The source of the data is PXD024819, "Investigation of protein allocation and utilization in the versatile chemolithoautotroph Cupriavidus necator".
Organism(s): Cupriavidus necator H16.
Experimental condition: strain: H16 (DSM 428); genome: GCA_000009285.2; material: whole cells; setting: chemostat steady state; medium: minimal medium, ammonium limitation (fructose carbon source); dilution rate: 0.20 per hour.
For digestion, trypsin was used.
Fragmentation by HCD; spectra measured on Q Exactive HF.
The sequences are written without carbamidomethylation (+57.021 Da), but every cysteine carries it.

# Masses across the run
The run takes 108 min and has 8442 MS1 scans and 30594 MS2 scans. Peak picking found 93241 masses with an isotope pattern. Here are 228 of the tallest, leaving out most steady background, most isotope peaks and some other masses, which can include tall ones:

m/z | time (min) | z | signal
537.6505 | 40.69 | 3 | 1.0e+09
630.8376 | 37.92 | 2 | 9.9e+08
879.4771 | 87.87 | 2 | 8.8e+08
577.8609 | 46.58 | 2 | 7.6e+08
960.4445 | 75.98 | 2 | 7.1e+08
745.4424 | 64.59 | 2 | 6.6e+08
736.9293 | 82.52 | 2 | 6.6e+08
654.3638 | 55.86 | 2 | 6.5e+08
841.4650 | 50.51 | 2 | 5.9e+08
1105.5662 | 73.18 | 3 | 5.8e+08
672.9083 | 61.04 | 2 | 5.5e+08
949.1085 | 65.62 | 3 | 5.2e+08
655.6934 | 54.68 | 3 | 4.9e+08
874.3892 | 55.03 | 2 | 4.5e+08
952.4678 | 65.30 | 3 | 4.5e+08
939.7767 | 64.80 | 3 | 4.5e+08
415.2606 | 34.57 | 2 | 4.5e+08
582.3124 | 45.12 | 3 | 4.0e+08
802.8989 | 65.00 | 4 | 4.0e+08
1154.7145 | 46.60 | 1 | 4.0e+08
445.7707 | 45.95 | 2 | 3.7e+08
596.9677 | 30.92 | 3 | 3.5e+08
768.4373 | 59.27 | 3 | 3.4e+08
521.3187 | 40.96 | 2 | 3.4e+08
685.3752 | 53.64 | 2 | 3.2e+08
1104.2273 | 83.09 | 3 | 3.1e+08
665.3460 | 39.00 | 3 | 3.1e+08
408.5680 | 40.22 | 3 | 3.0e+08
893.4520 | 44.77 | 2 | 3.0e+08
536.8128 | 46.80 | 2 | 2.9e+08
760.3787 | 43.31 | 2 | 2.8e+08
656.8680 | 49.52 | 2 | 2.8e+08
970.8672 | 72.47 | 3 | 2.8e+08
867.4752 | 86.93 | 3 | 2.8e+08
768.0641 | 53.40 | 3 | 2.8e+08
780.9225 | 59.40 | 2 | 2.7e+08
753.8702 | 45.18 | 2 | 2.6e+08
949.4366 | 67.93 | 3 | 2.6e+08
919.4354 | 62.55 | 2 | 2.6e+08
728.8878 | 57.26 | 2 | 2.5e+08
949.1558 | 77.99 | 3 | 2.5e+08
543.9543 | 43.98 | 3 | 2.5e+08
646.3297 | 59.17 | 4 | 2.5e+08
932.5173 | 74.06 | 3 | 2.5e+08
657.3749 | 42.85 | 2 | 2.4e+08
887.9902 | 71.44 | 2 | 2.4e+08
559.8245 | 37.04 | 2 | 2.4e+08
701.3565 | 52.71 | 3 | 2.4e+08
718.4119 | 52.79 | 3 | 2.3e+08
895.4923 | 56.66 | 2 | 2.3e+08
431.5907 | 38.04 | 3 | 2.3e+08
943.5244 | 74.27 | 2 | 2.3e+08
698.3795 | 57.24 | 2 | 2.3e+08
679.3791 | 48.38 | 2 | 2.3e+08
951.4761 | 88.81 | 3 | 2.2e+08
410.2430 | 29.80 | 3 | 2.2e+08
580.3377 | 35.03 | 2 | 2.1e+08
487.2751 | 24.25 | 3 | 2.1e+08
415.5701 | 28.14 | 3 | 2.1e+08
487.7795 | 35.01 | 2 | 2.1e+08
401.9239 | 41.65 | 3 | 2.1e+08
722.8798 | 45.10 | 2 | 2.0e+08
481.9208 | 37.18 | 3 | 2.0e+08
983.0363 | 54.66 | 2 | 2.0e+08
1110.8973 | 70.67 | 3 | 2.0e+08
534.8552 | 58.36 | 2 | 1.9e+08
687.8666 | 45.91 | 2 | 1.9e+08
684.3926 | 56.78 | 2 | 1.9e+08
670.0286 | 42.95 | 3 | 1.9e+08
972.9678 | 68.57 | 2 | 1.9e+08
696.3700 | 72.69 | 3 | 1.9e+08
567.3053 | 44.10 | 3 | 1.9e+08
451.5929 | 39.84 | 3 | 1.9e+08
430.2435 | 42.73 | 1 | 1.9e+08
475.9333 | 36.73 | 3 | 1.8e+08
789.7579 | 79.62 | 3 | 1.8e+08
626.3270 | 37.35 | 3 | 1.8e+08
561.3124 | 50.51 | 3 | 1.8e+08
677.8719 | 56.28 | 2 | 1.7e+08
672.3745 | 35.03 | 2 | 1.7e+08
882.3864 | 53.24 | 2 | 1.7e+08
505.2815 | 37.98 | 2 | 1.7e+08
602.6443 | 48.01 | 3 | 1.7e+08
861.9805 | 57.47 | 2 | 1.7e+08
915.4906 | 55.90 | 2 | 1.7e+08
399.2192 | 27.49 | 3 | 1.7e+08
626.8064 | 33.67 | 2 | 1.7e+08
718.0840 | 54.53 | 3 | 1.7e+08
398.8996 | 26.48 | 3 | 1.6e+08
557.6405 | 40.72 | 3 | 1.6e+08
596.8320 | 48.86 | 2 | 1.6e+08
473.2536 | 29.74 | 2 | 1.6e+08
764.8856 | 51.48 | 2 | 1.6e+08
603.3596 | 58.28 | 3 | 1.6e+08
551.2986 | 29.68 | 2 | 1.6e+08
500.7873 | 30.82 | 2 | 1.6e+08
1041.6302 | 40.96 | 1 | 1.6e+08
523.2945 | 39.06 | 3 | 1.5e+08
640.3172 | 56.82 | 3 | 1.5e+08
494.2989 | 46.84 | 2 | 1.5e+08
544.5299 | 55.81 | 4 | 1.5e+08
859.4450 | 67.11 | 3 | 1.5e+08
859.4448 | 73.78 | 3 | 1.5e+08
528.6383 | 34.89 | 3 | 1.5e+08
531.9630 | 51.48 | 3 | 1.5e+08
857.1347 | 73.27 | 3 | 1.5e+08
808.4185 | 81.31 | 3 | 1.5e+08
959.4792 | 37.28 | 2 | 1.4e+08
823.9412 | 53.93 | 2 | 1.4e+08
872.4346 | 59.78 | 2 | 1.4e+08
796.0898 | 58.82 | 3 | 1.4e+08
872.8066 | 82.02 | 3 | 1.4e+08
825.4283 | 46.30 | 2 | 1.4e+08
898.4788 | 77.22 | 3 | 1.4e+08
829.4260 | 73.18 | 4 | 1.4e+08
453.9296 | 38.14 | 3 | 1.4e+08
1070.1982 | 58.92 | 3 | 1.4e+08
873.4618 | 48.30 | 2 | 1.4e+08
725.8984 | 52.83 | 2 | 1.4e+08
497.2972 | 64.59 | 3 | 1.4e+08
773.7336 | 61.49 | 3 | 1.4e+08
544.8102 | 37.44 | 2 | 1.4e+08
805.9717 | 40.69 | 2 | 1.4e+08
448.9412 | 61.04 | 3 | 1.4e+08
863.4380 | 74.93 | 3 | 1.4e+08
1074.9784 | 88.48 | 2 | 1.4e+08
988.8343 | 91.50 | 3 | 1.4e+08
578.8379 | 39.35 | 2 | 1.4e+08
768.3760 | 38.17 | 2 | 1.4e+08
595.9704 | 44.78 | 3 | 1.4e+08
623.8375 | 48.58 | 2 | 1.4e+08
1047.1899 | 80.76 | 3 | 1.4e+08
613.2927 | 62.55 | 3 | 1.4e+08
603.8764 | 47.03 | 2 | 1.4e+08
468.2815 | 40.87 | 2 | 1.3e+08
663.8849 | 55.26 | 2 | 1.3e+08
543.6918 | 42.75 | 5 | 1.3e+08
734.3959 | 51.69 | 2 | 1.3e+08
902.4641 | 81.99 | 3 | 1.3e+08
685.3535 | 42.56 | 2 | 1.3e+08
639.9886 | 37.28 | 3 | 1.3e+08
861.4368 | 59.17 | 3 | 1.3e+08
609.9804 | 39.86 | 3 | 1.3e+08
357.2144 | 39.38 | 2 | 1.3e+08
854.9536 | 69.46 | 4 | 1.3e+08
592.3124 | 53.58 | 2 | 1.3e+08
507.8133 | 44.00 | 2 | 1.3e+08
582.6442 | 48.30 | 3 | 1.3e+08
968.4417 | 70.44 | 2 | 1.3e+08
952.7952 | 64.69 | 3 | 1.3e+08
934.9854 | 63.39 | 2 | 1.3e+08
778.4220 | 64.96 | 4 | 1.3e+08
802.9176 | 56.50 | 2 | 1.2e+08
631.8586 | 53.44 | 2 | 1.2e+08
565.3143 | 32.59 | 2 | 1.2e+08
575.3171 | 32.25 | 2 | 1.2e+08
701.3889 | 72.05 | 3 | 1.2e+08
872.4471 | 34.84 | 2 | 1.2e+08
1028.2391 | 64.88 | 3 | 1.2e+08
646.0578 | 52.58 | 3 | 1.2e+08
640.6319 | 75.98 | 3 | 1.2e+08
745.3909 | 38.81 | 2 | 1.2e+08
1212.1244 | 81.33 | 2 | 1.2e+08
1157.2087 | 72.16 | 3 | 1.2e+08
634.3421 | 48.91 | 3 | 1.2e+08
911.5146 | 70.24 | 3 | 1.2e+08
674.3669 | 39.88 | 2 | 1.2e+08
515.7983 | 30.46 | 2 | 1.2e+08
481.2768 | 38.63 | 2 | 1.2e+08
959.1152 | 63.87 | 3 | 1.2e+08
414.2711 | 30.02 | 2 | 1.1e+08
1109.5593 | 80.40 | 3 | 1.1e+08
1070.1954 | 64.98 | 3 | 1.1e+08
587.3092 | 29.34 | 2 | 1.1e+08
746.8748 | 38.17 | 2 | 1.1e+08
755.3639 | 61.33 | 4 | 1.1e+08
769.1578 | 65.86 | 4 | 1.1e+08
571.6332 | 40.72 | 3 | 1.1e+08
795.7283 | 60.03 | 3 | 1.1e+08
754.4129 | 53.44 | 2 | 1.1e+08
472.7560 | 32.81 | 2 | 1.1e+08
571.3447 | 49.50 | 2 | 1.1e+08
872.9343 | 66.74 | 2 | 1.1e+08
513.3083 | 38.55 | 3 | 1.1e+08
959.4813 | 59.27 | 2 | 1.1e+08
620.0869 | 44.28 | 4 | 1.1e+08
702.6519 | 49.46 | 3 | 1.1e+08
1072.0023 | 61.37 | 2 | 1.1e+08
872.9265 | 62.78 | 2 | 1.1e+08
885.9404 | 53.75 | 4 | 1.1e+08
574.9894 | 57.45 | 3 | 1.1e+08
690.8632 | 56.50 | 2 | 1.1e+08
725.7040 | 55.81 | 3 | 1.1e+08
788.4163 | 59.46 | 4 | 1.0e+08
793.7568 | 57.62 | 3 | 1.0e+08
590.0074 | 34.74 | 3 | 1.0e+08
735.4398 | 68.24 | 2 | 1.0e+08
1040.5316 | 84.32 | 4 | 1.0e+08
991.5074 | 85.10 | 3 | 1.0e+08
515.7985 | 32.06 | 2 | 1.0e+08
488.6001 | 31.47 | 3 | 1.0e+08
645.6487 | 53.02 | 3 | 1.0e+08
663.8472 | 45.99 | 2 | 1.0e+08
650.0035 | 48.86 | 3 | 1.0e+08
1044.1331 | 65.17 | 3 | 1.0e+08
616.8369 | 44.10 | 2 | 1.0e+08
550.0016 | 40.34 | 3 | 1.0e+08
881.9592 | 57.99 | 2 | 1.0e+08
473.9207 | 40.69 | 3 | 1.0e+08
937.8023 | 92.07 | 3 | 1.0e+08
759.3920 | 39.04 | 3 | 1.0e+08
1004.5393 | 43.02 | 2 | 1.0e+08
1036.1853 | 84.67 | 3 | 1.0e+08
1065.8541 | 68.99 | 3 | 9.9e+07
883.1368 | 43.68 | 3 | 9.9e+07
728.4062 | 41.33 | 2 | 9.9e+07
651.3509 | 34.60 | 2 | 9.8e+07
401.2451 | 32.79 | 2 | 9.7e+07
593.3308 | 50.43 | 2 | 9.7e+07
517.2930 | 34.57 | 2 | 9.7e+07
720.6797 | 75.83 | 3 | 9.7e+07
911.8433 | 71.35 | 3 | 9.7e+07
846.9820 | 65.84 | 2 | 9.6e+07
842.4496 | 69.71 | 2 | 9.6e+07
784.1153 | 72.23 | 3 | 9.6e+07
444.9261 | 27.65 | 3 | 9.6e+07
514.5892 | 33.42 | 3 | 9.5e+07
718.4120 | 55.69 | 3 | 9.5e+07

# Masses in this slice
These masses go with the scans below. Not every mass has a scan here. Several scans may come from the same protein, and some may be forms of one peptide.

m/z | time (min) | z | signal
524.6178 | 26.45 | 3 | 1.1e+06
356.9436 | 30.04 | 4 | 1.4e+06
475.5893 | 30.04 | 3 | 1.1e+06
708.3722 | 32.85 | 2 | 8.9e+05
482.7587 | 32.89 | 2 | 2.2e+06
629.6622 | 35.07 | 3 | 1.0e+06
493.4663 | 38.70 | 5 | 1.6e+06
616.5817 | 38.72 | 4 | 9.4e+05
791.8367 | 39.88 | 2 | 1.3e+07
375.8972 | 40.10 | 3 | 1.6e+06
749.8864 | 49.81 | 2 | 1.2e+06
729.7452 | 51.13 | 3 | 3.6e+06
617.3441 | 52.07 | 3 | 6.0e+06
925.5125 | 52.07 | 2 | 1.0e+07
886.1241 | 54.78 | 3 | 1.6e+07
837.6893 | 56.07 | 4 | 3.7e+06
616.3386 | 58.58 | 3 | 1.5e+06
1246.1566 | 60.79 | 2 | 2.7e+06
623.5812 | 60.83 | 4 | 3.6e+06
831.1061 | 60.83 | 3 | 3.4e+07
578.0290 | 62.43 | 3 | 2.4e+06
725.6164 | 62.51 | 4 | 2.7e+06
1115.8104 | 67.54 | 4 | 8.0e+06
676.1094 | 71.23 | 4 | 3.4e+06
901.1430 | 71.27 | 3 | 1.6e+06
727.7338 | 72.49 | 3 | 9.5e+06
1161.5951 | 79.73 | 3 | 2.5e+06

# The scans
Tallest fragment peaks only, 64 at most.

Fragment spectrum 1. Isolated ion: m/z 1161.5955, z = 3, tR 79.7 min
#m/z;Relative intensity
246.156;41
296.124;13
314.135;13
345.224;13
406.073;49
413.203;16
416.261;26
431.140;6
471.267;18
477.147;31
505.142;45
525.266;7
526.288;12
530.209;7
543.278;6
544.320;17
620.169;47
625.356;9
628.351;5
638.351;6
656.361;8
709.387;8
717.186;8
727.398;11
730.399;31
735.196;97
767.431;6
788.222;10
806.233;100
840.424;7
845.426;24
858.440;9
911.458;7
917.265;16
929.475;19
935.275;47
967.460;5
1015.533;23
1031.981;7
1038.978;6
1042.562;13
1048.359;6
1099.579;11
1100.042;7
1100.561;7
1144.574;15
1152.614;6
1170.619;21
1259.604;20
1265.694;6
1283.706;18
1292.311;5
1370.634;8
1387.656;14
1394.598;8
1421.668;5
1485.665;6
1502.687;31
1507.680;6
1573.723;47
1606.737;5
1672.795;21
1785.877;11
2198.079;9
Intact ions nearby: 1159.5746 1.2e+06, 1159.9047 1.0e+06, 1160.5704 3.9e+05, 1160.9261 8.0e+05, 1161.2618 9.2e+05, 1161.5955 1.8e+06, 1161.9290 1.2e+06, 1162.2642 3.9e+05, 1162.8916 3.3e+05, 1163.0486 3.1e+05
Marked peaks:
- 246.156: y2 +RA
- 345.224: y3 +V
- 416.261: y4 +A
- 544.320: y5 +Q
- 730.399: y6 +W
- 845.426: y7 +D
- 1015.533: y9 +GL
- 1144.574: y10 +E
- 1259.604: y11 +D
- 1387.656: y12 +Q
- 1502.687: y13 +D
- 1573.723: y14 +A
- 1672.795: y15 +V
- 1785.877: y16 +L
- 2198.079: y20
- 543.278: b6
- 656.361: b7 +L
- 727.398: b8 +A
- 858.440: b9 +M
- 929.475: b10 +A
- 1042.562: b11 +L
- 1099.579: b12 +G
- 1170.619: b13 +A
- 1283.706: b14 +L
- 1370.634: y12-NH3
- 1485.665: y13-NH3
- 525.266: b6-H2O
- 638.351: b7-H2O
- 709.387: b8-H2O
- 840.424: b9-H2O
- 911.458: b10-H2O
- 1152.614: b13-H2O
- 1265.694: b14-H2O
- 296.124: internal PSE-H2O
- 314.135: internal PSE
- 413.203: internal PSEV
- 526.288: internal PSEVL
- 625.356: internal PSEVLV
Leading candidate: ELATGALAMALGALPSEVLVADQDEGLDWQAVRA isolated at M+2, 99%
Source protein: MBL fold metallo-hydrolase (phnP, Q0KCC4)

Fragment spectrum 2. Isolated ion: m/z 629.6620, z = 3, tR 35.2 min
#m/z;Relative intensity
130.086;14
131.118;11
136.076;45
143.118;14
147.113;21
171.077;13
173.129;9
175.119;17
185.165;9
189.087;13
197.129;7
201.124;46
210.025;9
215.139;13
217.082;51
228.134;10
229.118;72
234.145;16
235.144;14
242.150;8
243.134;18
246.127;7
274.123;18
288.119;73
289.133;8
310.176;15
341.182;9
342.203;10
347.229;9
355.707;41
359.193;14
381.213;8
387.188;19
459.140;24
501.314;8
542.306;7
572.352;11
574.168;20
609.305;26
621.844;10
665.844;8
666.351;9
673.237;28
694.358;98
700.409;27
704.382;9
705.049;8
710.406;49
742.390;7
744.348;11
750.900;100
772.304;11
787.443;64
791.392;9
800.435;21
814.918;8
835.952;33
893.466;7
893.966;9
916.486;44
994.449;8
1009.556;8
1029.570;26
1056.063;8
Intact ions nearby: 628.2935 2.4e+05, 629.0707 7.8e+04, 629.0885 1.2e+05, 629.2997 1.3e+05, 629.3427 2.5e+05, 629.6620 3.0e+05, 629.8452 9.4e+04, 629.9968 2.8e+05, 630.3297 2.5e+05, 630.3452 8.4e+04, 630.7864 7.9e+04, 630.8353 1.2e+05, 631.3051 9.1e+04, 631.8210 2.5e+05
Marked peaks:
- 175.119: y1 +R
- 710.406: y6
- 355.707: y6²⁺
- 609.305: y10²⁺
- 665.844: y11²⁺ +I
- 694.358: y12²⁺ +G
- 750.900: y13²⁺ +L
- 800.435: y14²⁺ +V
- 835.952: y15²⁺ +A
- 893.466: y16²⁺ +D
- 217.082: b2 +TD
- 288.119: b3 +A
- 387.188: b4 +V
- 742.390: y13-NH3²⁺
- 916.486: b9-H2O
- 189.087: a2
- 359.193: a4
- 136.076: imm. Y
- 666.351: y11²⁺ isotope
- 893.966: y16²⁺ isotope
Leading candidate: TDAVLGIYTQDPQGRPR, 99%
Source protein: Uncharacterized protein (H16_B0470, Q0K407)

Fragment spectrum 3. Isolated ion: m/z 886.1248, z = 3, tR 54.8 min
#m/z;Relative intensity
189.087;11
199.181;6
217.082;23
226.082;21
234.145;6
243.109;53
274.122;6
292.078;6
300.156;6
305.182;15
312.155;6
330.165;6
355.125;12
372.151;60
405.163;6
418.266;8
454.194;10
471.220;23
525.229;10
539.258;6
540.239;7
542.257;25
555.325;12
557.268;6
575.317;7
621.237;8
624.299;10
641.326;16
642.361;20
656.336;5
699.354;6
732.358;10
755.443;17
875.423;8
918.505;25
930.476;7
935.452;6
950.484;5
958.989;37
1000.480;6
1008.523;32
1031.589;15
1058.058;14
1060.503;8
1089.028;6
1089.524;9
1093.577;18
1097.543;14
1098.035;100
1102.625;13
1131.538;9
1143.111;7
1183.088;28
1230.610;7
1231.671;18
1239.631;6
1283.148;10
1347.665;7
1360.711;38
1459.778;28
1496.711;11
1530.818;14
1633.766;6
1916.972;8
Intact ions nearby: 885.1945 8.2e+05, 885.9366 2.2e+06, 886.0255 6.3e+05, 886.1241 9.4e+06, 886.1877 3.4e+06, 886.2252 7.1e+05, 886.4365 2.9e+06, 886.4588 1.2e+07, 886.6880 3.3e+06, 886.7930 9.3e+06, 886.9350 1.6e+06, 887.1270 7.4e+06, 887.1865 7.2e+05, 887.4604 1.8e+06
Marked peaks:
- 234.145: y2 +SK
- 305.182: y3 +A
- 418.266: y4 +I
- 555.325: y5 +H
- 642.361: y6 +S
- 755.443: y7 +L
- 918.505: y8 +Y
- 1031.589: y9 +L
- 1102.625: y10 +A
- 1231.671: y11 +E
- 1360.711: y12 +E
- 1459.778: y13 +V
- 1530.818: y14 +A
- 930.476: y18²⁺
- 1916.972: y19 +G
- 958.989: y19²⁺
- 1008.523: y20²⁺ +V
- 1058.058: y21²⁺ +V
- 1093.577: y22²⁺ +A
- 1143.111: y23²⁺ +V
- 243.109: b2 +NQ
- 372.151: b3 +E
- 471.220: b4 +V
- 542.257: b5 +A
- 641.326: b6 +V
- 950.484: y19-NH3²⁺
- 226.082: b2-NH3
- 355.125: b3-NH3
- 454.194: b4-NH3
- 525.229: b5-NH3
- 624.299: b6-NH3
- 300.156: internal EVA
Leading candidate: NQEVAVVGGGNTAVEEALYLSHIASK, 99%
Source protein: Thioredoxin reductase (H16_A0753, Q0KDM0)

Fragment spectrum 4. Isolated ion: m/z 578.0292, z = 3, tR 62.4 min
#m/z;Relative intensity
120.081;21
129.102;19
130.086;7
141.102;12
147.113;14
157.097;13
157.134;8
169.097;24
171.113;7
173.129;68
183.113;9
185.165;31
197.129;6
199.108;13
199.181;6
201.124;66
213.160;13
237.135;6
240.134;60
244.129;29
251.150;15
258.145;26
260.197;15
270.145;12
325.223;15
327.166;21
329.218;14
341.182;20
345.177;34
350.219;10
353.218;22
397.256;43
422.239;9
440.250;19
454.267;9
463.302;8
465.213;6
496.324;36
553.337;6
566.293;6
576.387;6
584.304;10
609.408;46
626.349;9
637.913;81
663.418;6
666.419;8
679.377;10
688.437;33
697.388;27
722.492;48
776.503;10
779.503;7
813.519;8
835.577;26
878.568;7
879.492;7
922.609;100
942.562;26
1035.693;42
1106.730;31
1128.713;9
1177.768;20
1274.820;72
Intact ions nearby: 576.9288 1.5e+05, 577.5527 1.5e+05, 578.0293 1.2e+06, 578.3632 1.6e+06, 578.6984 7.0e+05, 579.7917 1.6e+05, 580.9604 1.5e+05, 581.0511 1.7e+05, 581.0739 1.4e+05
Marked peaks:
- 147.113: y1 +K
- 260.197: y2 +L
- 397.256: y3 +H
- 496.324: y4 +V
- 609.408: y5 +L
- 722.492: y6 +L
- 835.577: y7 +L
- 922.609: y8 +S
- 1035.693: y9 +I
- 1106.730: y10 +A
- 1177.768: y11 +A
- 1274.820: y12 +P
- 637.913: y12²⁺
- 688.437: y13²⁺ +T
- 201.124: b2 +IS
- 258.145: b3 +G
- 626.349: b7
- 697.388: b8 +A
- 129.102: y1-H2O
- 130.086: y1-NH3
- 183.113: b2-H2O
- 240.134: b3-H2O
- 440.250: b5-H2O
- 679.377: b8-H2O
- 879.492: b10-H2O
- 173.129: a2
- 141.102: internal PA-CO
- 157.097: internal GV
- 169.097: internal PA
- 171.113: internal TP-CO
- 185.165: internal LV-CO
- 199.108: internal TP
- 213.160: internal LV
- 237.135: internal VH
- 244.129: internal SGV
- 251.150: internal HL
- 270.145: internal TPA
- 341.182: internal TPAA
- 345.177: internal SGVT
- 350.219: internal LVH
- 353.218: internal PAAI
- 463.302: internal LLVH
- 553.337: internal PAAISL
Leading candidate: ISGVTPAAISLLLVHLK, 99%
Source protein: tRNA uridine 5-carboxymethylaminomethyl modification enzyme MnmG (mnmG, Q0K5L6)

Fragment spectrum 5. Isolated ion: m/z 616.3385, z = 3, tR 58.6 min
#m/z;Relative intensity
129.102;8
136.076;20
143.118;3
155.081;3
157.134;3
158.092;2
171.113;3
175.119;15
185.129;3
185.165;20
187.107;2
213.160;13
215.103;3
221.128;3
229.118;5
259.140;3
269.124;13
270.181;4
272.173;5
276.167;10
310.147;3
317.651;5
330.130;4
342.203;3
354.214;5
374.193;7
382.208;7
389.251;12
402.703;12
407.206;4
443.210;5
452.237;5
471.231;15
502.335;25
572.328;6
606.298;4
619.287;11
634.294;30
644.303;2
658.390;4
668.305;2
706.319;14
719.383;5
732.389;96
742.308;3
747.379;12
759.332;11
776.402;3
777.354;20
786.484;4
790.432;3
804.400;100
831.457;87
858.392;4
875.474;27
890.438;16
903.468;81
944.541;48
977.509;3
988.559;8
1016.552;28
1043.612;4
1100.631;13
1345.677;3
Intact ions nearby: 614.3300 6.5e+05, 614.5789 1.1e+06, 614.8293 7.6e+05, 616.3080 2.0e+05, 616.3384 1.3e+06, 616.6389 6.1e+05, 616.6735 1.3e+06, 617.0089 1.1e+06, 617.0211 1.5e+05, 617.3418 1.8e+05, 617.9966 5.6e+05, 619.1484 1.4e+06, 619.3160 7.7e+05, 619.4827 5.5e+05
Marked peaks:
- 175.119: y1 +R
- 276.167: y2 +T
- 389.251: y3 +I
- 502.335: y4 +L
- 732.389: y6 +DD
- 831.457: y7 +V
- 944.541: y8 +L
- 1043.612: y9 +V
- 1100.631: y10 +G
- 471.231: b4
- 634.294: b5 +Y
- 317.651: b5²⁺
- 747.379: b6 +L
- 374.193: b6²⁺
- 804.400: b7 +G
- 402.703: b7²⁺
- 903.468: b8 +V
- 452.237: b8²⁺
- 1016.552: b9 +L
- 1345.677: b12 +VDD
- 158.092: y1-NH3
- 259.140: y2-NH3
- 606.298: a5
- 719.383: a6
- 776.402: a7
- 875.474: a8
- 988.559: a9
- 143.118: internal LG-CO
- 171.113: internal LG
- 185.165: internal VL-CO
- 187.107: internal VD-CO
- 213.160: internal VL
- 215.103: internal VD
- 229.118: internal DL
- 270.181: internal LGV
- 330.130: internal VDD
- 342.203: internal DLI
- 443.210: internal LVDD
- 136.076: imm. Y
Leading candidate: RDQAYLGVLVDDLITR, 99%
Source protein: tRNA uridine 5-carboxymethylaminomethyl modification enzyme MnmG (mnmG, Q0K5L6)

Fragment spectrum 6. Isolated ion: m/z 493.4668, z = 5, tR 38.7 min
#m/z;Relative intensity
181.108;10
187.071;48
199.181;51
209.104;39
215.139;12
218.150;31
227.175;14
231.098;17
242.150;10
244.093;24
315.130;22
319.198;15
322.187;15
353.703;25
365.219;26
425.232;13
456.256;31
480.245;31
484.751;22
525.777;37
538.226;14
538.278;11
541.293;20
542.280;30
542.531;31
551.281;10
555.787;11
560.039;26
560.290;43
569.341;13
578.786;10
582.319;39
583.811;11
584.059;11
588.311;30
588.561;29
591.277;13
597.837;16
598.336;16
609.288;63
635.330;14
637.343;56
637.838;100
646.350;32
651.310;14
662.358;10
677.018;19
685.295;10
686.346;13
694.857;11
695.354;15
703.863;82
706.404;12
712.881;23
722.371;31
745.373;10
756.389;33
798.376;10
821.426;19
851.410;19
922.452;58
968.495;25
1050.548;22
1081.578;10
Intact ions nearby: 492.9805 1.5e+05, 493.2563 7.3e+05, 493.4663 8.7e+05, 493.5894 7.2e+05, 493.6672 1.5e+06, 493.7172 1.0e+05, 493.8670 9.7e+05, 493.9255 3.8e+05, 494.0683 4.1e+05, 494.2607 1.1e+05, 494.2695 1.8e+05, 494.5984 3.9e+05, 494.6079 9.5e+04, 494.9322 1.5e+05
Marked peaks:
- 218.150: y2 +AK
- 319.198: y3 +T
- 456.256: y4 +H
- 569.341: y5 +I
- 706.404: y6 +H
- 353.703: y6²⁺
- 821.426: y7 +D
- 968.495: y8 +F
- 484.751: y8²⁺
- 1081.578: y9 +I
- 541.293: y9²⁺
- 597.837: y10²⁺ +I
- 662.358: y11²⁺ +E
- 712.881: y12²⁺ +T
- 677.018: y17³⁺
- 227.175: b2 +LL
- 635.330: b11²⁺
- 199.181: a2
- 322.187: internal LAH
- 598.336: y10²⁺ isotope
Leading candidate: LLAHAEEFKTEIIFDHIHTAK, 99%
Source protein: Thioredoxin reductase (H16_A0753, Q0KDM0)

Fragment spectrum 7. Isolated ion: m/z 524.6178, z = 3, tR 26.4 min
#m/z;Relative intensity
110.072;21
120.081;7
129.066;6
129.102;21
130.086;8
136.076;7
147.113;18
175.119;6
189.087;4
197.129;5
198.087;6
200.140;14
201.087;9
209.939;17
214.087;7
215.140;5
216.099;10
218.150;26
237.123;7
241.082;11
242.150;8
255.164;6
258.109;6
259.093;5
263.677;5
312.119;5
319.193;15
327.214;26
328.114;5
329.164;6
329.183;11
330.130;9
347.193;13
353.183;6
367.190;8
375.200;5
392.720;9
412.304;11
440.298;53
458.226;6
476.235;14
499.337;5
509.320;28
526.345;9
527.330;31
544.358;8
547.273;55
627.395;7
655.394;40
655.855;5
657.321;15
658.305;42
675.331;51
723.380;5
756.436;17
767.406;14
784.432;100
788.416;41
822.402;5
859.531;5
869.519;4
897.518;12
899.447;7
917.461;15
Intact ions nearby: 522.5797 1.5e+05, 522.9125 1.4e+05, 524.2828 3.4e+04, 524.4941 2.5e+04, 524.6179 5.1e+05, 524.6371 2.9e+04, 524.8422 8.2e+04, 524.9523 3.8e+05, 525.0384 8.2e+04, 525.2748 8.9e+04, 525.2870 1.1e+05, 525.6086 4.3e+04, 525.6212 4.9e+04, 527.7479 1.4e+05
Marked peaks:
- 147.113: y1 +K
- 218.150: y2 +A
- 347.193: y3 +E
- 476.235: y4 +E
- 547.273: y5 +A
- 675.331: y6 +Q
- 788.416: y7 +L
- 917.461: y8 +E
- 327.214: b3 +RAV
- 440.298: b4 +L
- 527.330: b5 +S
- 655.394: b6 +Q
- 784.432: b7 +E
- 392.720: b7²⁺
- 897.518: b8 +L
- 129.102: y1-H2O
- 130.086: y1-NH3
- 200.140: y2-H2O
- 329.183: y3-H2O
- 458.226: y4-H2O
- 657.321: y6-H2O
- 658.305: y6-NH3
- 329.164: y6-H2O²⁺
- 899.447: y8-H2O
- 509.320: b5-H2O
- 255.164: b5-H2O²⁺
- 319.193: b6-H2O²⁺
- 767.406: b7-NH3
- 412.304: a4
- 499.337: a5
- 627.395: a6
- 756.436: a7
- 869.519: a8
- 198.087: internal SQ-H2O
- 201.087: internal AE
- 216.099: internal SQ
- 241.082: internal EE-H2O
- 242.150: internal LQ
- 258.109: internal QE
- 259.093: internal EE
- 312.119: internal AEE-H2O
- 330.130: internal AEE
Leading candidate: RAVLSQELQAEEAK, 99%
Source protein: DUF4124 domain-containing protein (H16_A2334, Q0K991)

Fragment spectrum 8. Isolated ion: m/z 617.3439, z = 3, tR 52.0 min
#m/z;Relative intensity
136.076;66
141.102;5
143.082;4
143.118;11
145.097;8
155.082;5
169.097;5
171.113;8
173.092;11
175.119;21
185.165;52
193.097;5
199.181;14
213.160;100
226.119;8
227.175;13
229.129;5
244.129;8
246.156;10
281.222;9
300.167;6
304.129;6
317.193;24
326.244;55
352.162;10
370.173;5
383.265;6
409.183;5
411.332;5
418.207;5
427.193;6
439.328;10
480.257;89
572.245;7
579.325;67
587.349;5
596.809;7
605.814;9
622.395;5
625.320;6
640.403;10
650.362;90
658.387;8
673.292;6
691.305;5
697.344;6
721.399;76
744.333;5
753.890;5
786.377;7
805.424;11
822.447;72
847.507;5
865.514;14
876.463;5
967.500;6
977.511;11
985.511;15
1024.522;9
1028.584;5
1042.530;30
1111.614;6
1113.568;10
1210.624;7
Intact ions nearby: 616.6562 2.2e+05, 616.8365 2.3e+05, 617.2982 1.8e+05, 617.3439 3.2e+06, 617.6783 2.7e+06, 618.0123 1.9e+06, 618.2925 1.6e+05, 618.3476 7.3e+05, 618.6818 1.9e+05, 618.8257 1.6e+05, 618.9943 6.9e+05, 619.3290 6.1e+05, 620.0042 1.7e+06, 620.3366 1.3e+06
Marked peaks:
- 175.119: y1 +R
- 246.156: y2 +A
- 317.193: y3 +A
- 480.257: y4 +Y
- 579.325: y5 +V
- 650.362: y6 +A
- 721.399: y7 +A
- 822.447: y8 +T
- 985.511: y9 +Y
- 1042.530: y10 +G
- 1113.568: y11 +A
- 1210.624: y12 +P
- 605.814: y12²⁺
- 213.160: b2 +VL
- 326.244: b3 +I
- 439.328: b4 +L
- 640.403: b7 +GSG
- 865.514: b10 +PAG
- 1028.584: b11 +Y
- 229.129: y2-NH3
- 300.167: y3-NH3
- 805.424: y8-NH3
- 967.500: y9-H2O
- 1024.522: y10-H2O
- 596.809: y12-H2O²⁺
- 625.320: y13-H2O²⁺
- 697.344: y15-H2O²⁺
- 753.890: y16-H2O²⁺
- 622.395: b7-H2O
- 847.507: b10-H2O
- 1111.614: b12-H2O
- 185.165: a2
- 411.332: a4
- 141.102: internal PA-CO
- 143.082: internal AA
- 143.118: internal LG-CO
- 145.097: internal TA-CO
- 155.082: internal GP
- 169.097: internal PA
- 171.113: internal LG
- 173.092: internal TA
- 199.181: internal LI-CO
- 226.119: internal GPA
- 227.175: internal LI
- 244.129: internal TAA
- 136.076: imm. Y
Leading candidate: VLILGSGPAGYTAAVYAAR, 99%
Source protein: Thioredoxin reductase (H16_A0753, Q0KDM0)

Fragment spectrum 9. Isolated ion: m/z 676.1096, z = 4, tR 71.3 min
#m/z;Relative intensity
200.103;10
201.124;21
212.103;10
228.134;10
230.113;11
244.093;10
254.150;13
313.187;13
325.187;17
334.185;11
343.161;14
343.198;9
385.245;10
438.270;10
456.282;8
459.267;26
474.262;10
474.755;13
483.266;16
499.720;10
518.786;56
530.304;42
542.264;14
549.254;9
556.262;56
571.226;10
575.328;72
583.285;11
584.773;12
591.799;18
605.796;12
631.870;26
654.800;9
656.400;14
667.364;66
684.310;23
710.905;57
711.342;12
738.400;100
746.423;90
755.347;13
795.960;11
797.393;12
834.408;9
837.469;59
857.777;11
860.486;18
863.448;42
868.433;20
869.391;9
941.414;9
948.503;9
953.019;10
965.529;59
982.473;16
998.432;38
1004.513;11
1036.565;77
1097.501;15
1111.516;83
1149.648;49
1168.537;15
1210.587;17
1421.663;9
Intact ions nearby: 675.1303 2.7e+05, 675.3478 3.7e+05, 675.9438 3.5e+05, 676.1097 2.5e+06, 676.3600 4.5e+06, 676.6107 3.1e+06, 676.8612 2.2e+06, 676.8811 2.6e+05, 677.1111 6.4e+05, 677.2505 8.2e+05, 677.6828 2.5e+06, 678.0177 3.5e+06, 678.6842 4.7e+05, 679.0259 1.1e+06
Marked peaks:
- 459.267: y4
- 530.304: y5 +A
- 667.364: y6 +H
- 334.185: y6²⁺
- 738.400: y7 +A
- 837.469: y8 +V
- 965.529: y9 +Q
- 483.266: y9²⁺
- 1036.565: y10 +A
- 518.786: y10²⁺
- 1149.648: y11 +L
- 575.328: y11²⁺
- 631.870: y12²⁺ +I
- 710.905: y14²⁺ +AS
- 746.423: y15²⁺ +A
- 795.960: y16²⁺ +V
- 860.486: y17²⁺ +E
- 953.019: y19²⁺ +AN
- 863.448: y26³⁺
- 228.134: b3 +IGG
- 343.161: b4 +D
- 684.310: b7 +FGH
- 797.393: b8 +L
- 868.433: b9 +A
- 982.473: b10 +N
- 1111.516: b11 +E
- 556.262: b11²⁺
- 1210.587: b12 +V
- 605.796: b12²⁺
- 948.503: y9-NH3
- 474.755: y9-NH3²⁺
- 711.342: b15-H2O²⁺
- 200.103: internal AQ
- 201.124: internal SI
- 212.103: internal AAS-H2O
- 230.113: internal AAS
- 244.093: internal NE
- 313.187: internal LAQ
- 343.198: internal AASI
- 385.245: internal ASIL
Leading candidate: IGGDFGHLANEVAASILAQVAHAGLNR, 99%
Source protein: MBL fold metallo-hydrolase (phnP, Q0KCC4)

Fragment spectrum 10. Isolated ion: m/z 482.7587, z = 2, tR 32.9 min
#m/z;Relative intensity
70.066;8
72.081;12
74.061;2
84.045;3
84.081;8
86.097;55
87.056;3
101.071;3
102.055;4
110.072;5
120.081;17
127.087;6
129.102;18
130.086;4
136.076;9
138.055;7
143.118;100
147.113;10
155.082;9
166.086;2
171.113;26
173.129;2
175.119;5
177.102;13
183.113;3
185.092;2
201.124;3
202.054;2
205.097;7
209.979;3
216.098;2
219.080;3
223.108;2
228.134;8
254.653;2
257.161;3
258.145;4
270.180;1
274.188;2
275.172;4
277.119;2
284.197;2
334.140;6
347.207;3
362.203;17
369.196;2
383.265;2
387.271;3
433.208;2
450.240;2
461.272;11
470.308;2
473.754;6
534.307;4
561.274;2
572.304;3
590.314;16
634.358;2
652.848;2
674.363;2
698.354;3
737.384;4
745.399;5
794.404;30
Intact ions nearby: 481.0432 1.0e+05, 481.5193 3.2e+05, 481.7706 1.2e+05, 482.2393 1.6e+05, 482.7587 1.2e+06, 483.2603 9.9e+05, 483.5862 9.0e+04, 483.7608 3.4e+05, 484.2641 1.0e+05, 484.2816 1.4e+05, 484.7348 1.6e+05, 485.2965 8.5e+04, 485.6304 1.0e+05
Marked peaks:
- 147.113: y1 +K
- 275.172: y2 +Q
- 362.203: y3 +S
- 461.272: y4 +V
- 590.314: y5 +E
- 737.384: y6 +F
- 369.196: y6²⁺
- 794.404: y7 +G
- 171.113: b2 +GL
- 228.134: b3 +G
- 129.102: y1-H2O
- 130.086: y1-NH3
- 257.161: y2-H2O
- 258.145: y2-NH3
- 572.304: y5-H2O
- 143.118: a2
- 473.754: precursor-H2O²⁺
- 177.102: internal GF-CO
- 205.097: internal GF
- 216.098: internal SQ
- 277.119: internal FE
- 334.140: internal GFE
- 433.208: internal GFEV
- 72.081: imm. V
- 84.045: imm. E-H2O
- 84.081: imm. K-NH3
- 86.097: imm. L/I
- 101.071: imm. Q
- 102.055: imm. E
- 120.081: imm. F
Leading candidate: GLGFEVSQK, 99%
Source protein: tRNA uridine 5-carboxymethylaminomethyl modification enzyme MnmG (mnmG, Q0K5L6)

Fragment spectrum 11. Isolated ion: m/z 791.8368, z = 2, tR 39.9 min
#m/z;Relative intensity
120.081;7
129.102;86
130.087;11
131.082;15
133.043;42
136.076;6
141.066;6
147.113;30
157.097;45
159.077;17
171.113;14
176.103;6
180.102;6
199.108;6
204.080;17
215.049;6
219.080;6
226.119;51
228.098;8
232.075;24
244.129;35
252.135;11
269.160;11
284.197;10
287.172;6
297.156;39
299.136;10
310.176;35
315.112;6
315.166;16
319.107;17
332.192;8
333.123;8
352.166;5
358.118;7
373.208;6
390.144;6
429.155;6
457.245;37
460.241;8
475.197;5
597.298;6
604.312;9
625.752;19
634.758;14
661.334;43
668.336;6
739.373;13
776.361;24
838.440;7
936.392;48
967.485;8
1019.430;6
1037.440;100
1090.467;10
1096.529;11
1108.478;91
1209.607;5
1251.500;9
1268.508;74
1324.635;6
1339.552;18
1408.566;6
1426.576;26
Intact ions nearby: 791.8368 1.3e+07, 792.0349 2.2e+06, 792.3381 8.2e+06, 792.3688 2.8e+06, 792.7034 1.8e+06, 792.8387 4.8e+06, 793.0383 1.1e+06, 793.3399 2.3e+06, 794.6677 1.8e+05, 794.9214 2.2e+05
Marked peaks:
- 147.113: y1 +K
- 310.176: y2 +Y
- 457.245: y3 +F
- 604.312: y4 +F
- 661.334: y5 +G
- 776.361: y6 +D
- 936.392: y7 +C
- 1037.440: y8 +T
- 1108.478: y9 +A
- 1268.508: y10 +C
- 634.758: y10²⁺
- 1339.552: y11 +A
- 1426.576: y12 +S
- 157.097: b2 +GV
- 244.129: b3 +S
- 315.166: b4 +A
- 475.197: b5 +C
- 130.087: y1-NH3
- 1019.430: y8-H2O
- 1090.467: y9-H2O
- 625.752: y10-H2O²⁺
- 1408.566: y12-H2O
- 226.119: b3-H2O
- 297.156: b4-H2O
- 129.102: a2
- 287.172: a4
- 131.082: internal SA-CO
- 141.066: internal SA-H2O
- 159.077: internal SA
- 204.080: internal AC-CO
- 232.075: internal AC
- 315.112: internal CAT-H2O
- 319.107: internal SAC
- 333.123: internal CAT
- 352.166: internal GFF
- 390.144: internal SACA
- 120.081: imm. F
- 133.043: imm. C(cam)
- 136.076: imm. Y
Leading candidate: GVSACATCDGFFYK, 99%
Source protein: Thioredoxin reductase (H16_A0753, Q0KDM0)
Another precursor seems to contribute: VALM[Oxidation]ASSEGGMDIEEVAAHSPEK (3+), giving b2 171.113, b3 284.197, y3 373.208, y4 460.241, y5 597.298, y6 668.336, y7 739.373, y8 838.440, y9 967.485, y10 1096.529, y11 1209.607, y12 1324.635

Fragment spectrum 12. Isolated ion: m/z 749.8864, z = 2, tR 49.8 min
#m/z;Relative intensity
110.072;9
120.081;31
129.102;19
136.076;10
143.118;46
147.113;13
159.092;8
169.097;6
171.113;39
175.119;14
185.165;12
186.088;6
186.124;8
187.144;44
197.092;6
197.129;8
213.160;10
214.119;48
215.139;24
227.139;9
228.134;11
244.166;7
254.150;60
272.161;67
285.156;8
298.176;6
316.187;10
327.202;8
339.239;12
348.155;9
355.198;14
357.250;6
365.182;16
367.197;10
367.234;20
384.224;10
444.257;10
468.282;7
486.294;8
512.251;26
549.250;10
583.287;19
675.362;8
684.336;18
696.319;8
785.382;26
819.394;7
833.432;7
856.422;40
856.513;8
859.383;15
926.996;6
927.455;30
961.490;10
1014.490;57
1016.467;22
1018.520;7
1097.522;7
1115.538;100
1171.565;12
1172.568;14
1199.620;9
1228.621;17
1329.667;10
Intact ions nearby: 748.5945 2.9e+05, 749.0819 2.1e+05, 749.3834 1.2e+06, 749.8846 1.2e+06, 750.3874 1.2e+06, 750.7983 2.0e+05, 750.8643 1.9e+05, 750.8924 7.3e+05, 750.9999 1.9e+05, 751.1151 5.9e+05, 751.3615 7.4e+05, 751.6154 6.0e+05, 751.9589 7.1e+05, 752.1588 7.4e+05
Marked peaks: no ion series assigned
Leading candidate: no confident match
Part of the spectrum fits: VNLGVGVYFTDEGK (2+), giving y1 147.113, b2 214.119, b3 327.202, b4 384.224, y5 549.250, y6 696.319, y7 859.383, y11 1171.565

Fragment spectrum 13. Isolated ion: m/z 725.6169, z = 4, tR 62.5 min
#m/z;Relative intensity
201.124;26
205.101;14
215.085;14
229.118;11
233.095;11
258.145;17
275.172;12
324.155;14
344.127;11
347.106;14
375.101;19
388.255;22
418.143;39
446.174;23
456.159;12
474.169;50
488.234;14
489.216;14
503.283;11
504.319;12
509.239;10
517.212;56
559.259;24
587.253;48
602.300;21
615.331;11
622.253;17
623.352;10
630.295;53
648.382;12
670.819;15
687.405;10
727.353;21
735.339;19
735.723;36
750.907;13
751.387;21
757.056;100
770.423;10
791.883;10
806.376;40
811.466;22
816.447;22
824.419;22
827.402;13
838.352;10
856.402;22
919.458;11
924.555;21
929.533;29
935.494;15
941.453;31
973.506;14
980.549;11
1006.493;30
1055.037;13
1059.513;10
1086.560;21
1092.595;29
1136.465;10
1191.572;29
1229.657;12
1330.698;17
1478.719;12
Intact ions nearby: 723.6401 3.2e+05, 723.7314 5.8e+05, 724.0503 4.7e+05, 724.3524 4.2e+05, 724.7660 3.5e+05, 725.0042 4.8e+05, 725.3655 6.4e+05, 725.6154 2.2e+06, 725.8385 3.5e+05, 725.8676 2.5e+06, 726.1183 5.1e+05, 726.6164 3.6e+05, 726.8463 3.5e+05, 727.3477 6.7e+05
Marked peaks: no ion series assigned
Leading candidate: no peptide assigned

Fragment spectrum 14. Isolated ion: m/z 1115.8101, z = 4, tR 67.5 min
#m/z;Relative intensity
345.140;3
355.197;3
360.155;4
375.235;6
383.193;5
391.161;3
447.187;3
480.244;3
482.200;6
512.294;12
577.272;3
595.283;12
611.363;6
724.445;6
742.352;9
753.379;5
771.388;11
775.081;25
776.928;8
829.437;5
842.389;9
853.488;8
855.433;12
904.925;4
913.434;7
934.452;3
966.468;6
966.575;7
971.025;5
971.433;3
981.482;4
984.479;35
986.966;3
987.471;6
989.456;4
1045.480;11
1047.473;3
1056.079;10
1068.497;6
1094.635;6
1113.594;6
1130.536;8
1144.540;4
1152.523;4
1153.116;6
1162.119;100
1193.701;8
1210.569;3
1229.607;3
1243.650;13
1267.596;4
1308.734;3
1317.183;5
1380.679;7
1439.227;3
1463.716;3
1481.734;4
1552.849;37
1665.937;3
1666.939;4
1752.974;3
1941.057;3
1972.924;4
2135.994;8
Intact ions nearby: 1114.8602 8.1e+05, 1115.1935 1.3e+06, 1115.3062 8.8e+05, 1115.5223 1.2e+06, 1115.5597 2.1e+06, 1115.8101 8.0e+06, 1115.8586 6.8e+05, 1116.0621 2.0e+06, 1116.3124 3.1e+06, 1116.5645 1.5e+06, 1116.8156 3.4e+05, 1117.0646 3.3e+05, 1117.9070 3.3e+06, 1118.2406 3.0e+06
Marked peaks:
- 375.235: y3 +SIR
- 512.294: y4 +H
- 611.363: y5 +V
- 724.445: y6 +L
- 853.488: y7 +E
- 966.575: y8 +L
- 1094.635: y9 +Q
- 1193.701: y10 +V
- 1308.734: y11 +D
- 1552.849: y13 +PF
- 776.928: y13²⁺
- 1665.937: y14 +L
- 1752.974: y15 +S
- 1941.057: y17 +ST
- 971.025: y17²⁺
- 1056.079: y19²⁺ +GI
- 1113.594: y20²⁺ +N[Deamidated]
- 1162.119: y21²⁺ +P
- 775.081: y21³⁺
- 1243.650: y22²⁺ +Y
- 829.437: y22³⁺
- 1317.183: y23²⁺ +F
- 482.200: b4
- 595.283: b5 +I
- 742.352: b6 +F
- 855.433: b7 +L
- 984.479: b8 +E
- 1210.569: b10 +PE
- 1267.596: b11 +G
- 1380.679: b12 +L
- 1481.734: b13 +T
- 913.434: b16²⁺ +TNE
- 1972.924: b17 +F
- 986.966: b17²⁺
- 2135.994: b18 +Y
- 1068.497: b18²⁺
- 1153.116: y21-H2O²⁺
- 577.272: b5-H2O
- 966.468: b8-H2O
- 1463.716: b13-H2O
- 904.925: b16-NH3²⁺
- 345.140: internal TNE
- 360.155: internal PFD
- 383.193: internal PN[Deamidated]GI
- 391.161: internal NEF
- 987.471: b17²⁺ isotope
- 1666.939: y14 isotope
Leading candidate: ESHQIFLEPEGLTTNEFYPN[Deamidated]GISTSLPFDVQLELVHSIR isolated at M+2, 90%
Source protein: tRNA uridine 5-carboxymethylaminomethyl modification enzyme MnmG (mnmG, Q0K5L6)

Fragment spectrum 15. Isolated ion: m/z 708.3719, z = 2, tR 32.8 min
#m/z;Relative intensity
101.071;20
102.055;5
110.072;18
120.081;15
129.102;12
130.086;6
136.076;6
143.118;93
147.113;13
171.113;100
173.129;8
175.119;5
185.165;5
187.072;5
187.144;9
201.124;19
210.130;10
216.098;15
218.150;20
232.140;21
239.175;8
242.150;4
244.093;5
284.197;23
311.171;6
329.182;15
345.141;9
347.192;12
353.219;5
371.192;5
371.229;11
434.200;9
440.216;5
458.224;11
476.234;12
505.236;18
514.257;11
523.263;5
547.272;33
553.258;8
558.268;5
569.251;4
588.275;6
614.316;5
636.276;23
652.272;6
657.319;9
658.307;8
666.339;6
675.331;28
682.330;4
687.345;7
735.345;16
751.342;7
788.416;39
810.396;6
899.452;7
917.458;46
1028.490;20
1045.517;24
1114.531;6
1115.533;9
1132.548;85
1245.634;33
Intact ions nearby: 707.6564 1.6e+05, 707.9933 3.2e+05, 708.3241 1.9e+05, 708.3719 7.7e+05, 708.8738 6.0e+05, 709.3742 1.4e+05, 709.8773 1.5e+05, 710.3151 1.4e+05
Compared with scan 7, this peptide measures about 156.10 Da lighter. Shared peaks include scan 7's y1, y2, y3, y4, y5, y6, y7 and y8. Moved by the same mass: scan 7's b3 to 171.113 (b2 here), b4 to 284.197 (b3 here), b5 to 371.229 (b4 here).
Marked peaks:
- 147.113: y1 +K
- 218.150: y2 +A
- 347.192: y3 +E
- 476.234: y4 +E
- 547.272: y5 +A
- 675.331: y6 +Q
- 788.416: y7 +L
- 917.458: y8 +E
- 1045.517: y9 +Q
- 523.263: y9²⁺
- 1132.548: y10 +S
- 1245.634: y11 +L
- 171.113: b2 +AV
- 284.197: b3 +L
- 371.229: b4 +S
- 129.102: y1-H2O
- 130.086: y1-NH3
- 201.124: y2-NH3
- 329.182: y3-H2O
- 458.224: y4-H2O
- 657.319: y6-H2O
- 658.307: y6-NH3
- 899.452: y8-H2O
- 1028.490: y9-NH3
- 514.257: y9-H2O²⁺
- 1114.531: y10-H2O
- 558.268: y10-NH3²⁺
- 614.316: y11-H2O²⁺
- 353.219: b4-H2O
- 143.118: a2
- 216.098: internal SQ
- 242.150: internal LQ
- 345.141: internal SQE
- 371.192: internal QEL
- 101.071: imm. Q
- 102.055: imm. E
Leading candidate: AVLSQELQAEEAK, 99%
Source protein: DUF4124 domain-containing protein (H16_A2334, Q0K991)

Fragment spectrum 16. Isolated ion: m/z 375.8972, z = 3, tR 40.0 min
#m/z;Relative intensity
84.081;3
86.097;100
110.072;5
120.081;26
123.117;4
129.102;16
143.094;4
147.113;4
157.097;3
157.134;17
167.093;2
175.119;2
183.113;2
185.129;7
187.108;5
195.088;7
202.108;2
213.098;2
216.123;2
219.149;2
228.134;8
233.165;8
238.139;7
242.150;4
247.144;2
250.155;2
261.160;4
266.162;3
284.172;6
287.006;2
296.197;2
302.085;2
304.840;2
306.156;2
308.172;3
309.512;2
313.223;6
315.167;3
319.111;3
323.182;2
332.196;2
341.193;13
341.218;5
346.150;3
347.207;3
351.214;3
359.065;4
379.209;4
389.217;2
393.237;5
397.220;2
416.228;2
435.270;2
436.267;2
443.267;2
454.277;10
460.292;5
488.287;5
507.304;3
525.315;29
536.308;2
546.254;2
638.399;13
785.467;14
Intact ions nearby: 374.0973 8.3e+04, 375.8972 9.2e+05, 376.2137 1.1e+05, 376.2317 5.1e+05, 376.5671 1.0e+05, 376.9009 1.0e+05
Marked peaks:
- 147.113: y1 +K
- 284.172: y2 +H
- 341.193: y3 +G
- 454.277: y4 +I
- 525.315: y5 +A
- 638.399: y6 +I
- 785.467: y7 +F
- 393.237: y7²⁺
- 185.129: b2 +LA
- 242.150: b3 +G
- 341.218: b4 +V
- 488.287: b5 +F
- 129.102: y1-H2O
- 266.162: y2-H2O
- 323.182: y3-H2O
- 436.267: y4-H2O
- 157.134: a2
- 313.223: a4
- 460.292: a5
- 157.097: internal GV
- 167.093: internal GH-CO
- 195.088: internal GH
- 219.149: internal VF-CO
- 228.134: internal AGV
- 233.165: internal FI-CO
- 247.144: internal VF
- 261.160: internal FI
- 308.172: internal IGH
- 332.196: internal FIA
- 379.209: internal AIGH
- 84.081: imm. K-NH3
- 86.097: imm. L/I
- 110.072: imm. H
- 120.081: imm. F
Leading candidate: LAGVFIAIGHK, 99%
Source protein: Thioredoxin reductase (H16_A0753, Q0KDM0)

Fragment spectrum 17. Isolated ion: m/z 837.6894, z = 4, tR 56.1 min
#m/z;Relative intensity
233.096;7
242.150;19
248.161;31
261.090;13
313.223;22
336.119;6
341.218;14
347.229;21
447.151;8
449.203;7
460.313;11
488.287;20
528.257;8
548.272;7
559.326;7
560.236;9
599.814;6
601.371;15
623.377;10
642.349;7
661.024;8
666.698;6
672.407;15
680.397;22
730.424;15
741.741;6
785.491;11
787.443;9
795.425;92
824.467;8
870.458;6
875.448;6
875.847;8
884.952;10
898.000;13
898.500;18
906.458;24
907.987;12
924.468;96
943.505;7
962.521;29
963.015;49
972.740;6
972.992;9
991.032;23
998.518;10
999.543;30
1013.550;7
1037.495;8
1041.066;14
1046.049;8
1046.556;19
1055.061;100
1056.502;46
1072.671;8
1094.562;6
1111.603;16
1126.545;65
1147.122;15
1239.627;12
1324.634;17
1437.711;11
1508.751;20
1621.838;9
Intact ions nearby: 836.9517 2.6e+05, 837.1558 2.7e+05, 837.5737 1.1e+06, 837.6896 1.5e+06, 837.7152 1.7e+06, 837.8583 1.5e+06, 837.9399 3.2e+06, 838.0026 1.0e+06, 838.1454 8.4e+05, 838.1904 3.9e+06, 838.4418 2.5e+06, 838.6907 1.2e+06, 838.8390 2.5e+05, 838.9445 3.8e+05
Compared with scan 16, the neutral mass is about 2222.06 Da heavier. Shared peaks include that scan's b3, b4 and b5.
Marked peaks:
- 248.161: y2 +TK
- 347.229: y3 +V
- 460.313: y4 +L
- 623.377: y5 +Y
- 680.397: y6 +G
- 795.425: y7 +N[Deamidated]
- 924.468: y8 +E
- 528.257: y9²⁺ +M
- 1126.545: y10 +A
- 1239.627: y11 +L
- 242.150: b3 +LAG
- 341.218: b4 +V
- 488.287: b5 +F
- 601.371: b6 +I
- 672.407: b7 +A
- 785.491: b8 +I
- 824.467: b16²⁺
- 898.000: b17²⁺ +F
- 962.521: b18²⁺ +E
- 991.032: b19²⁺ +G
- 661.024: b19³⁺
- 1055.061: b20²⁺ +Q
- 1111.603: b21²⁺ +L
- 1147.122: b22²⁺ +A
- 906.458: y8-H2O
- 1037.495: y9-H2O
- 1046.049: b20-H2O²⁺
- 1046.556: b20-NH3²⁺
- 313.223: a4
- 233.096: internal ME-CO
- 261.090: internal ME
- 336.119: internal N[Deamidated]GY
- 447.151: internal AMEN[Deamidated]
- 449.203: internal N[Deamidated]GYL
- 898.500: b17²⁺ isotope
- 963.015: b18²⁺ isotope
Leading candidate: LAGVFIAIGHKPNTDLFEGQLAMEN[Deamidated]GYLVTK, 99%
Source protein: Thioredoxin reductase (H16_A0753, Q0KDM0)

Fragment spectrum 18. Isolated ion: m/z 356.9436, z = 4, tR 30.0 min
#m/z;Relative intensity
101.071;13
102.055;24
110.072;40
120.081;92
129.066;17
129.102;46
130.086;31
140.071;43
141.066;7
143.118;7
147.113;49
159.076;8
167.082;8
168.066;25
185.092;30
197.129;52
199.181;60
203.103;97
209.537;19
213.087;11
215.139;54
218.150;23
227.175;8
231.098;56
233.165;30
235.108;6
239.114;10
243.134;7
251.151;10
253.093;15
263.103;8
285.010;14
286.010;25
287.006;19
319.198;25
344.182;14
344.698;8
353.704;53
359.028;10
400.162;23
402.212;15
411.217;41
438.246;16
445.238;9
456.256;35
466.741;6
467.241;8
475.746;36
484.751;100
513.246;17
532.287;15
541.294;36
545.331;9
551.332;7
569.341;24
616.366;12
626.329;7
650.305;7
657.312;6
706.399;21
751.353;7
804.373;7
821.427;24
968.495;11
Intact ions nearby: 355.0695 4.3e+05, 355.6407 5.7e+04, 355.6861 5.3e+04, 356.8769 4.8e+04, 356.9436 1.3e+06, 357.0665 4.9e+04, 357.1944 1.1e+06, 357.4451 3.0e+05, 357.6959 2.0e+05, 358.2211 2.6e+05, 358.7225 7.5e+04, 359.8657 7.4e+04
Against scan 6, this peptide measures about 1038.55 Da lighter. Shared peaks include scan 6's y4, y5, y6, y6²⁺, y7, y8, y8²⁺ and y9²⁺.
Marked peaks:
- 147.113: y1 +K
- 218.150: y2 +A
- 319.198: y3 +T
- 456.256: y4 +H
- 569.341: y5 +I
- 706.399: y6 +H
- 353.704: y6²⁺
- 821.427: y7 +D
- 411.217: y7²⁺
- 968.495: y8 +F
- 484.751: y8²⁺
- 541.294: y9²⁺ +I
- 231.098: b2 +TE
- 344.182: b3 +I
- 129.102: y1-H2O
- 130.086: y1-NH3
- 438.246: y4-H2O
- 551.332: y5-H2O
- 344.698: y6-H2O²⁺
- 402.212: y7-H2O²⁺
- 475.746: y8-H2O²⁺
- 532.287: y9-H2O²⁺
- 213.087: b2-H2O
- 203.103: a2
- 199.181: internal II-CO
- 215.139: internal EI-CO
- 227.175: internal II
- 235.108: internal FD-CO
- 239.114: internal HT
- 243.134: internal EI
- 251.151: internal HI
- 253.093: internal DH
- 263.103: internal FD
- 400.162: internal FDH
- 513.246: internal IFDH
- 102.055: imm. E
- 110.072: imm. H
- 120.081: imm. F
Leading candidate: TEIIFDHIHTAK, 99%
Source protein: Thioredoxin reductase (H16_A0753, Q0KDM0)

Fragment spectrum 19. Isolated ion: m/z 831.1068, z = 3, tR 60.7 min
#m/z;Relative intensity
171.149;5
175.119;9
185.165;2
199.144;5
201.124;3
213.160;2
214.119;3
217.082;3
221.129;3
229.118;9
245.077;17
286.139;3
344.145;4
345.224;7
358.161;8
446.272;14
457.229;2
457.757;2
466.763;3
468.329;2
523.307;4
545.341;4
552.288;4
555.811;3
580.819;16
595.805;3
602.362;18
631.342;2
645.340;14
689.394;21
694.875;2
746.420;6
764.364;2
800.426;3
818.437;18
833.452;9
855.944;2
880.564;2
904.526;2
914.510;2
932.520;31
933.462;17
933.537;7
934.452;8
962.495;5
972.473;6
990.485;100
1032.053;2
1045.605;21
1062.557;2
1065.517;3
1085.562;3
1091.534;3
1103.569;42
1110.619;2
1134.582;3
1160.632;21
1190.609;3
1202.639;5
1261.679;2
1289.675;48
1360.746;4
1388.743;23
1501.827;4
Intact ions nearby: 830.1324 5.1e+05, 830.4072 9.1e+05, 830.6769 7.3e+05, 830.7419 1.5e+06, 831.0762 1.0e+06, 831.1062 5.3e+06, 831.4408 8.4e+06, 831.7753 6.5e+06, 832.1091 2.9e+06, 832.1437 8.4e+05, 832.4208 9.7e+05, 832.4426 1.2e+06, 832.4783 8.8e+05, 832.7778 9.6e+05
Marked peaks:
- 175.119: y1 +R
- 345.224: y3 +GI
- 446.272: y4 +T
- 545.341: y5 +V
- 602.362: y6 +G
- 689.394: y7 +S
- 818.437: y8 +E
- 933.462: y9 +D
- 990.485: y10 +G
- 1103.569: y11 +L
- 552.288: y11²⁺
- 1202.639: y12 +V
- 199.144: b2 +VV
- 468.329: b4 +IR
- 746.420: b6 +YD
- 833.452: b7 +S
- 932.520: b8 +V
- 466.763: b8²⁺
- 1045.605: b9 +L
- 523.307: b9²⁺
- 1160.632: b10 +D
- 580.819: b10²⁺
- 1289.675: b11 +E
- 645.340: b11²⁺
- 1388.743: b12 +V
- 694.875: b12²⁺
- 1501.827: b13 +L
- 800.426: y8-H2O
- 972.473: y10-H2O
- 1085.562: y11-H2O
- 914.510: b8-H2O
- 457.757: b8-H2O²⁺
- 171.149: a2
- 904.526: a8
- 1261.679: a11
- 1360.746: a12
- 185.165: internal VI-CO
- 201.124: internal VT
- 213.160: internal VI
- 217.082: internal ES
- 229.118: internal LD
- 245.077: internal DE
- 286.139: internal LGD
- 344.145: internal DEV
- 358.161: internal LDE
- 457.229: internal VLDE
Leading candidate: VVIRYDSVLDEVLGDESGVTGIR, 99%
Source protein: Thioredoxin reductase (H16_A0753, Q0KDM0)

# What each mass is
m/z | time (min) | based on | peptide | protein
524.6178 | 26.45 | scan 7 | RAVLSQELQAEEAK | DUF4124 domain-containing protein (Q0K991)
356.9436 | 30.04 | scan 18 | TEIIFDHIHTAK | Thioredoxin reductase (Q0KDM0)
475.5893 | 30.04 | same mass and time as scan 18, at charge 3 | TEIIFDHIHTAK | Thioredoxin reductase (Q0KDM0)
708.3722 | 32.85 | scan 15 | AVLSQELQAEEAK | DUF4124 domain-containing protein (Q0K991)
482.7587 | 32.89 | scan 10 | GLGFEVSQK | mnmG
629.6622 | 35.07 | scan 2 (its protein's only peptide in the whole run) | TDAVLGIYTQDPQGRPR | Uncharacterized protein (Q0K407) (rests on one peptide)
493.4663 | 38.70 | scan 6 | LLAHAEEFKTEIIFDHIHTAK | Thioredoxin reductase (Q0KDM0)
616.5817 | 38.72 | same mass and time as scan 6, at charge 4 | LLAHAEEFKTEIIFDHIHTAK | Thioredoxin reductase (Q0KDM0)
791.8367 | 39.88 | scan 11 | GVSACATCDGFFYK | Thioredoxin reductase (Q0KDM0)
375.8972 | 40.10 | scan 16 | LAGVFIAIGHK | Thioredoxin reductase (Q0KDM0)
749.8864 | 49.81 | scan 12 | not assigned | -
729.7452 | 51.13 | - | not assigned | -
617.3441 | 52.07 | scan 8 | VLILGSGPAGYTAAVYAAR | Thioredoxin reductase (Q0KDM0)
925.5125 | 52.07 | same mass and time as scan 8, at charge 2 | VLILGSGPAGYTAAVYAAR | Thioredoxin reductase (Q0KDM0)
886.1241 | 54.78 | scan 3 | NQEVAVVGGGNTAVEEALYLSHIASK | Thioredoxin reductase (Q0KDM0)
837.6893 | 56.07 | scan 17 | LAGVFIAIGHKPNTDLFEGQLAMEN[Deamidated]GYLVTK | Thioredoxin reductase (Q0KDM0)
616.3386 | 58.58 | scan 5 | RDQAYLGVLVDDLITR | mnmG
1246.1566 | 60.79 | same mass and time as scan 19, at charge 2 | VVIRYDSVLDEVLGDESGVTGIR | Thioredoxin reductase (Q0KDM0)
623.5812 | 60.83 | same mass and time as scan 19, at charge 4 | VVIRYDSVLDEVLGDESGVTGIR | Thioredoxin reductase (Q0KDM0)
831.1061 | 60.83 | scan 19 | VVIRYDSVLDEVLGDESGVTGIR | Thioredoxin reductase (Q0KDM0)
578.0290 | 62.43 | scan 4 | ISGVTPAAISLLLVHLK | mnmG
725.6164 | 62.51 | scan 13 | not assigned | -
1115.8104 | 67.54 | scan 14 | ESHQIFLEPEGLTTNEFYPN[Deamidated]GISTSLPFDVQLELVHSIR isolated at M+2 | mnmG
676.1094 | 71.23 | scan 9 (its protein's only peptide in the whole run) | IGGDFGHLANEVAASILAQVAHAGLNR | phnP (rests on one peptide)
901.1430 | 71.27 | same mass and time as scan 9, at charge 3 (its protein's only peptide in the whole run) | IGGDFGHLANEVAASILAQVAHAGLNR | phnP (rests on one peptide)
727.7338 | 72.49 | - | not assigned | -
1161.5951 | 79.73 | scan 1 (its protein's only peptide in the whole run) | ELATGALAMALGALPSEVLVADQDEGLDWQAVRA isolated at M+2 | phnP (rests on one peptide)

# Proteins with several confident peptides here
- Scans 1 and 9: 2 peptides of MBL fold metallo-hydrolase (phnP, Q0KCC4). These scans cover residues 189-215 and 229-262 of its 262 residues.
- Scans 3, 6, 8, 11, 16, 17, 18 and 19: 8 peptides of Thioredoxin reductase (H16_A0753, Q0KDM0). These scans cover residues 16-34, 76-96, 145-184, 213-235 and 249-279 of its 330 residues.
- Scans 4, 5, 10 and 14: 4 peptides of tRNA uridine 5-carboxymethylaminomethyl modification enzyme MnmG (mnmG, Q0K5L6). These scans cover residues 292-330, 406-421, 591-599 and 614-630 of its 652 residues.
- Scans 7 and 15: 2 peptides of DUF4124 domain-containing protein (H16_A2334, Q0K991). These scans cover residues 123-136 of its 191 residues.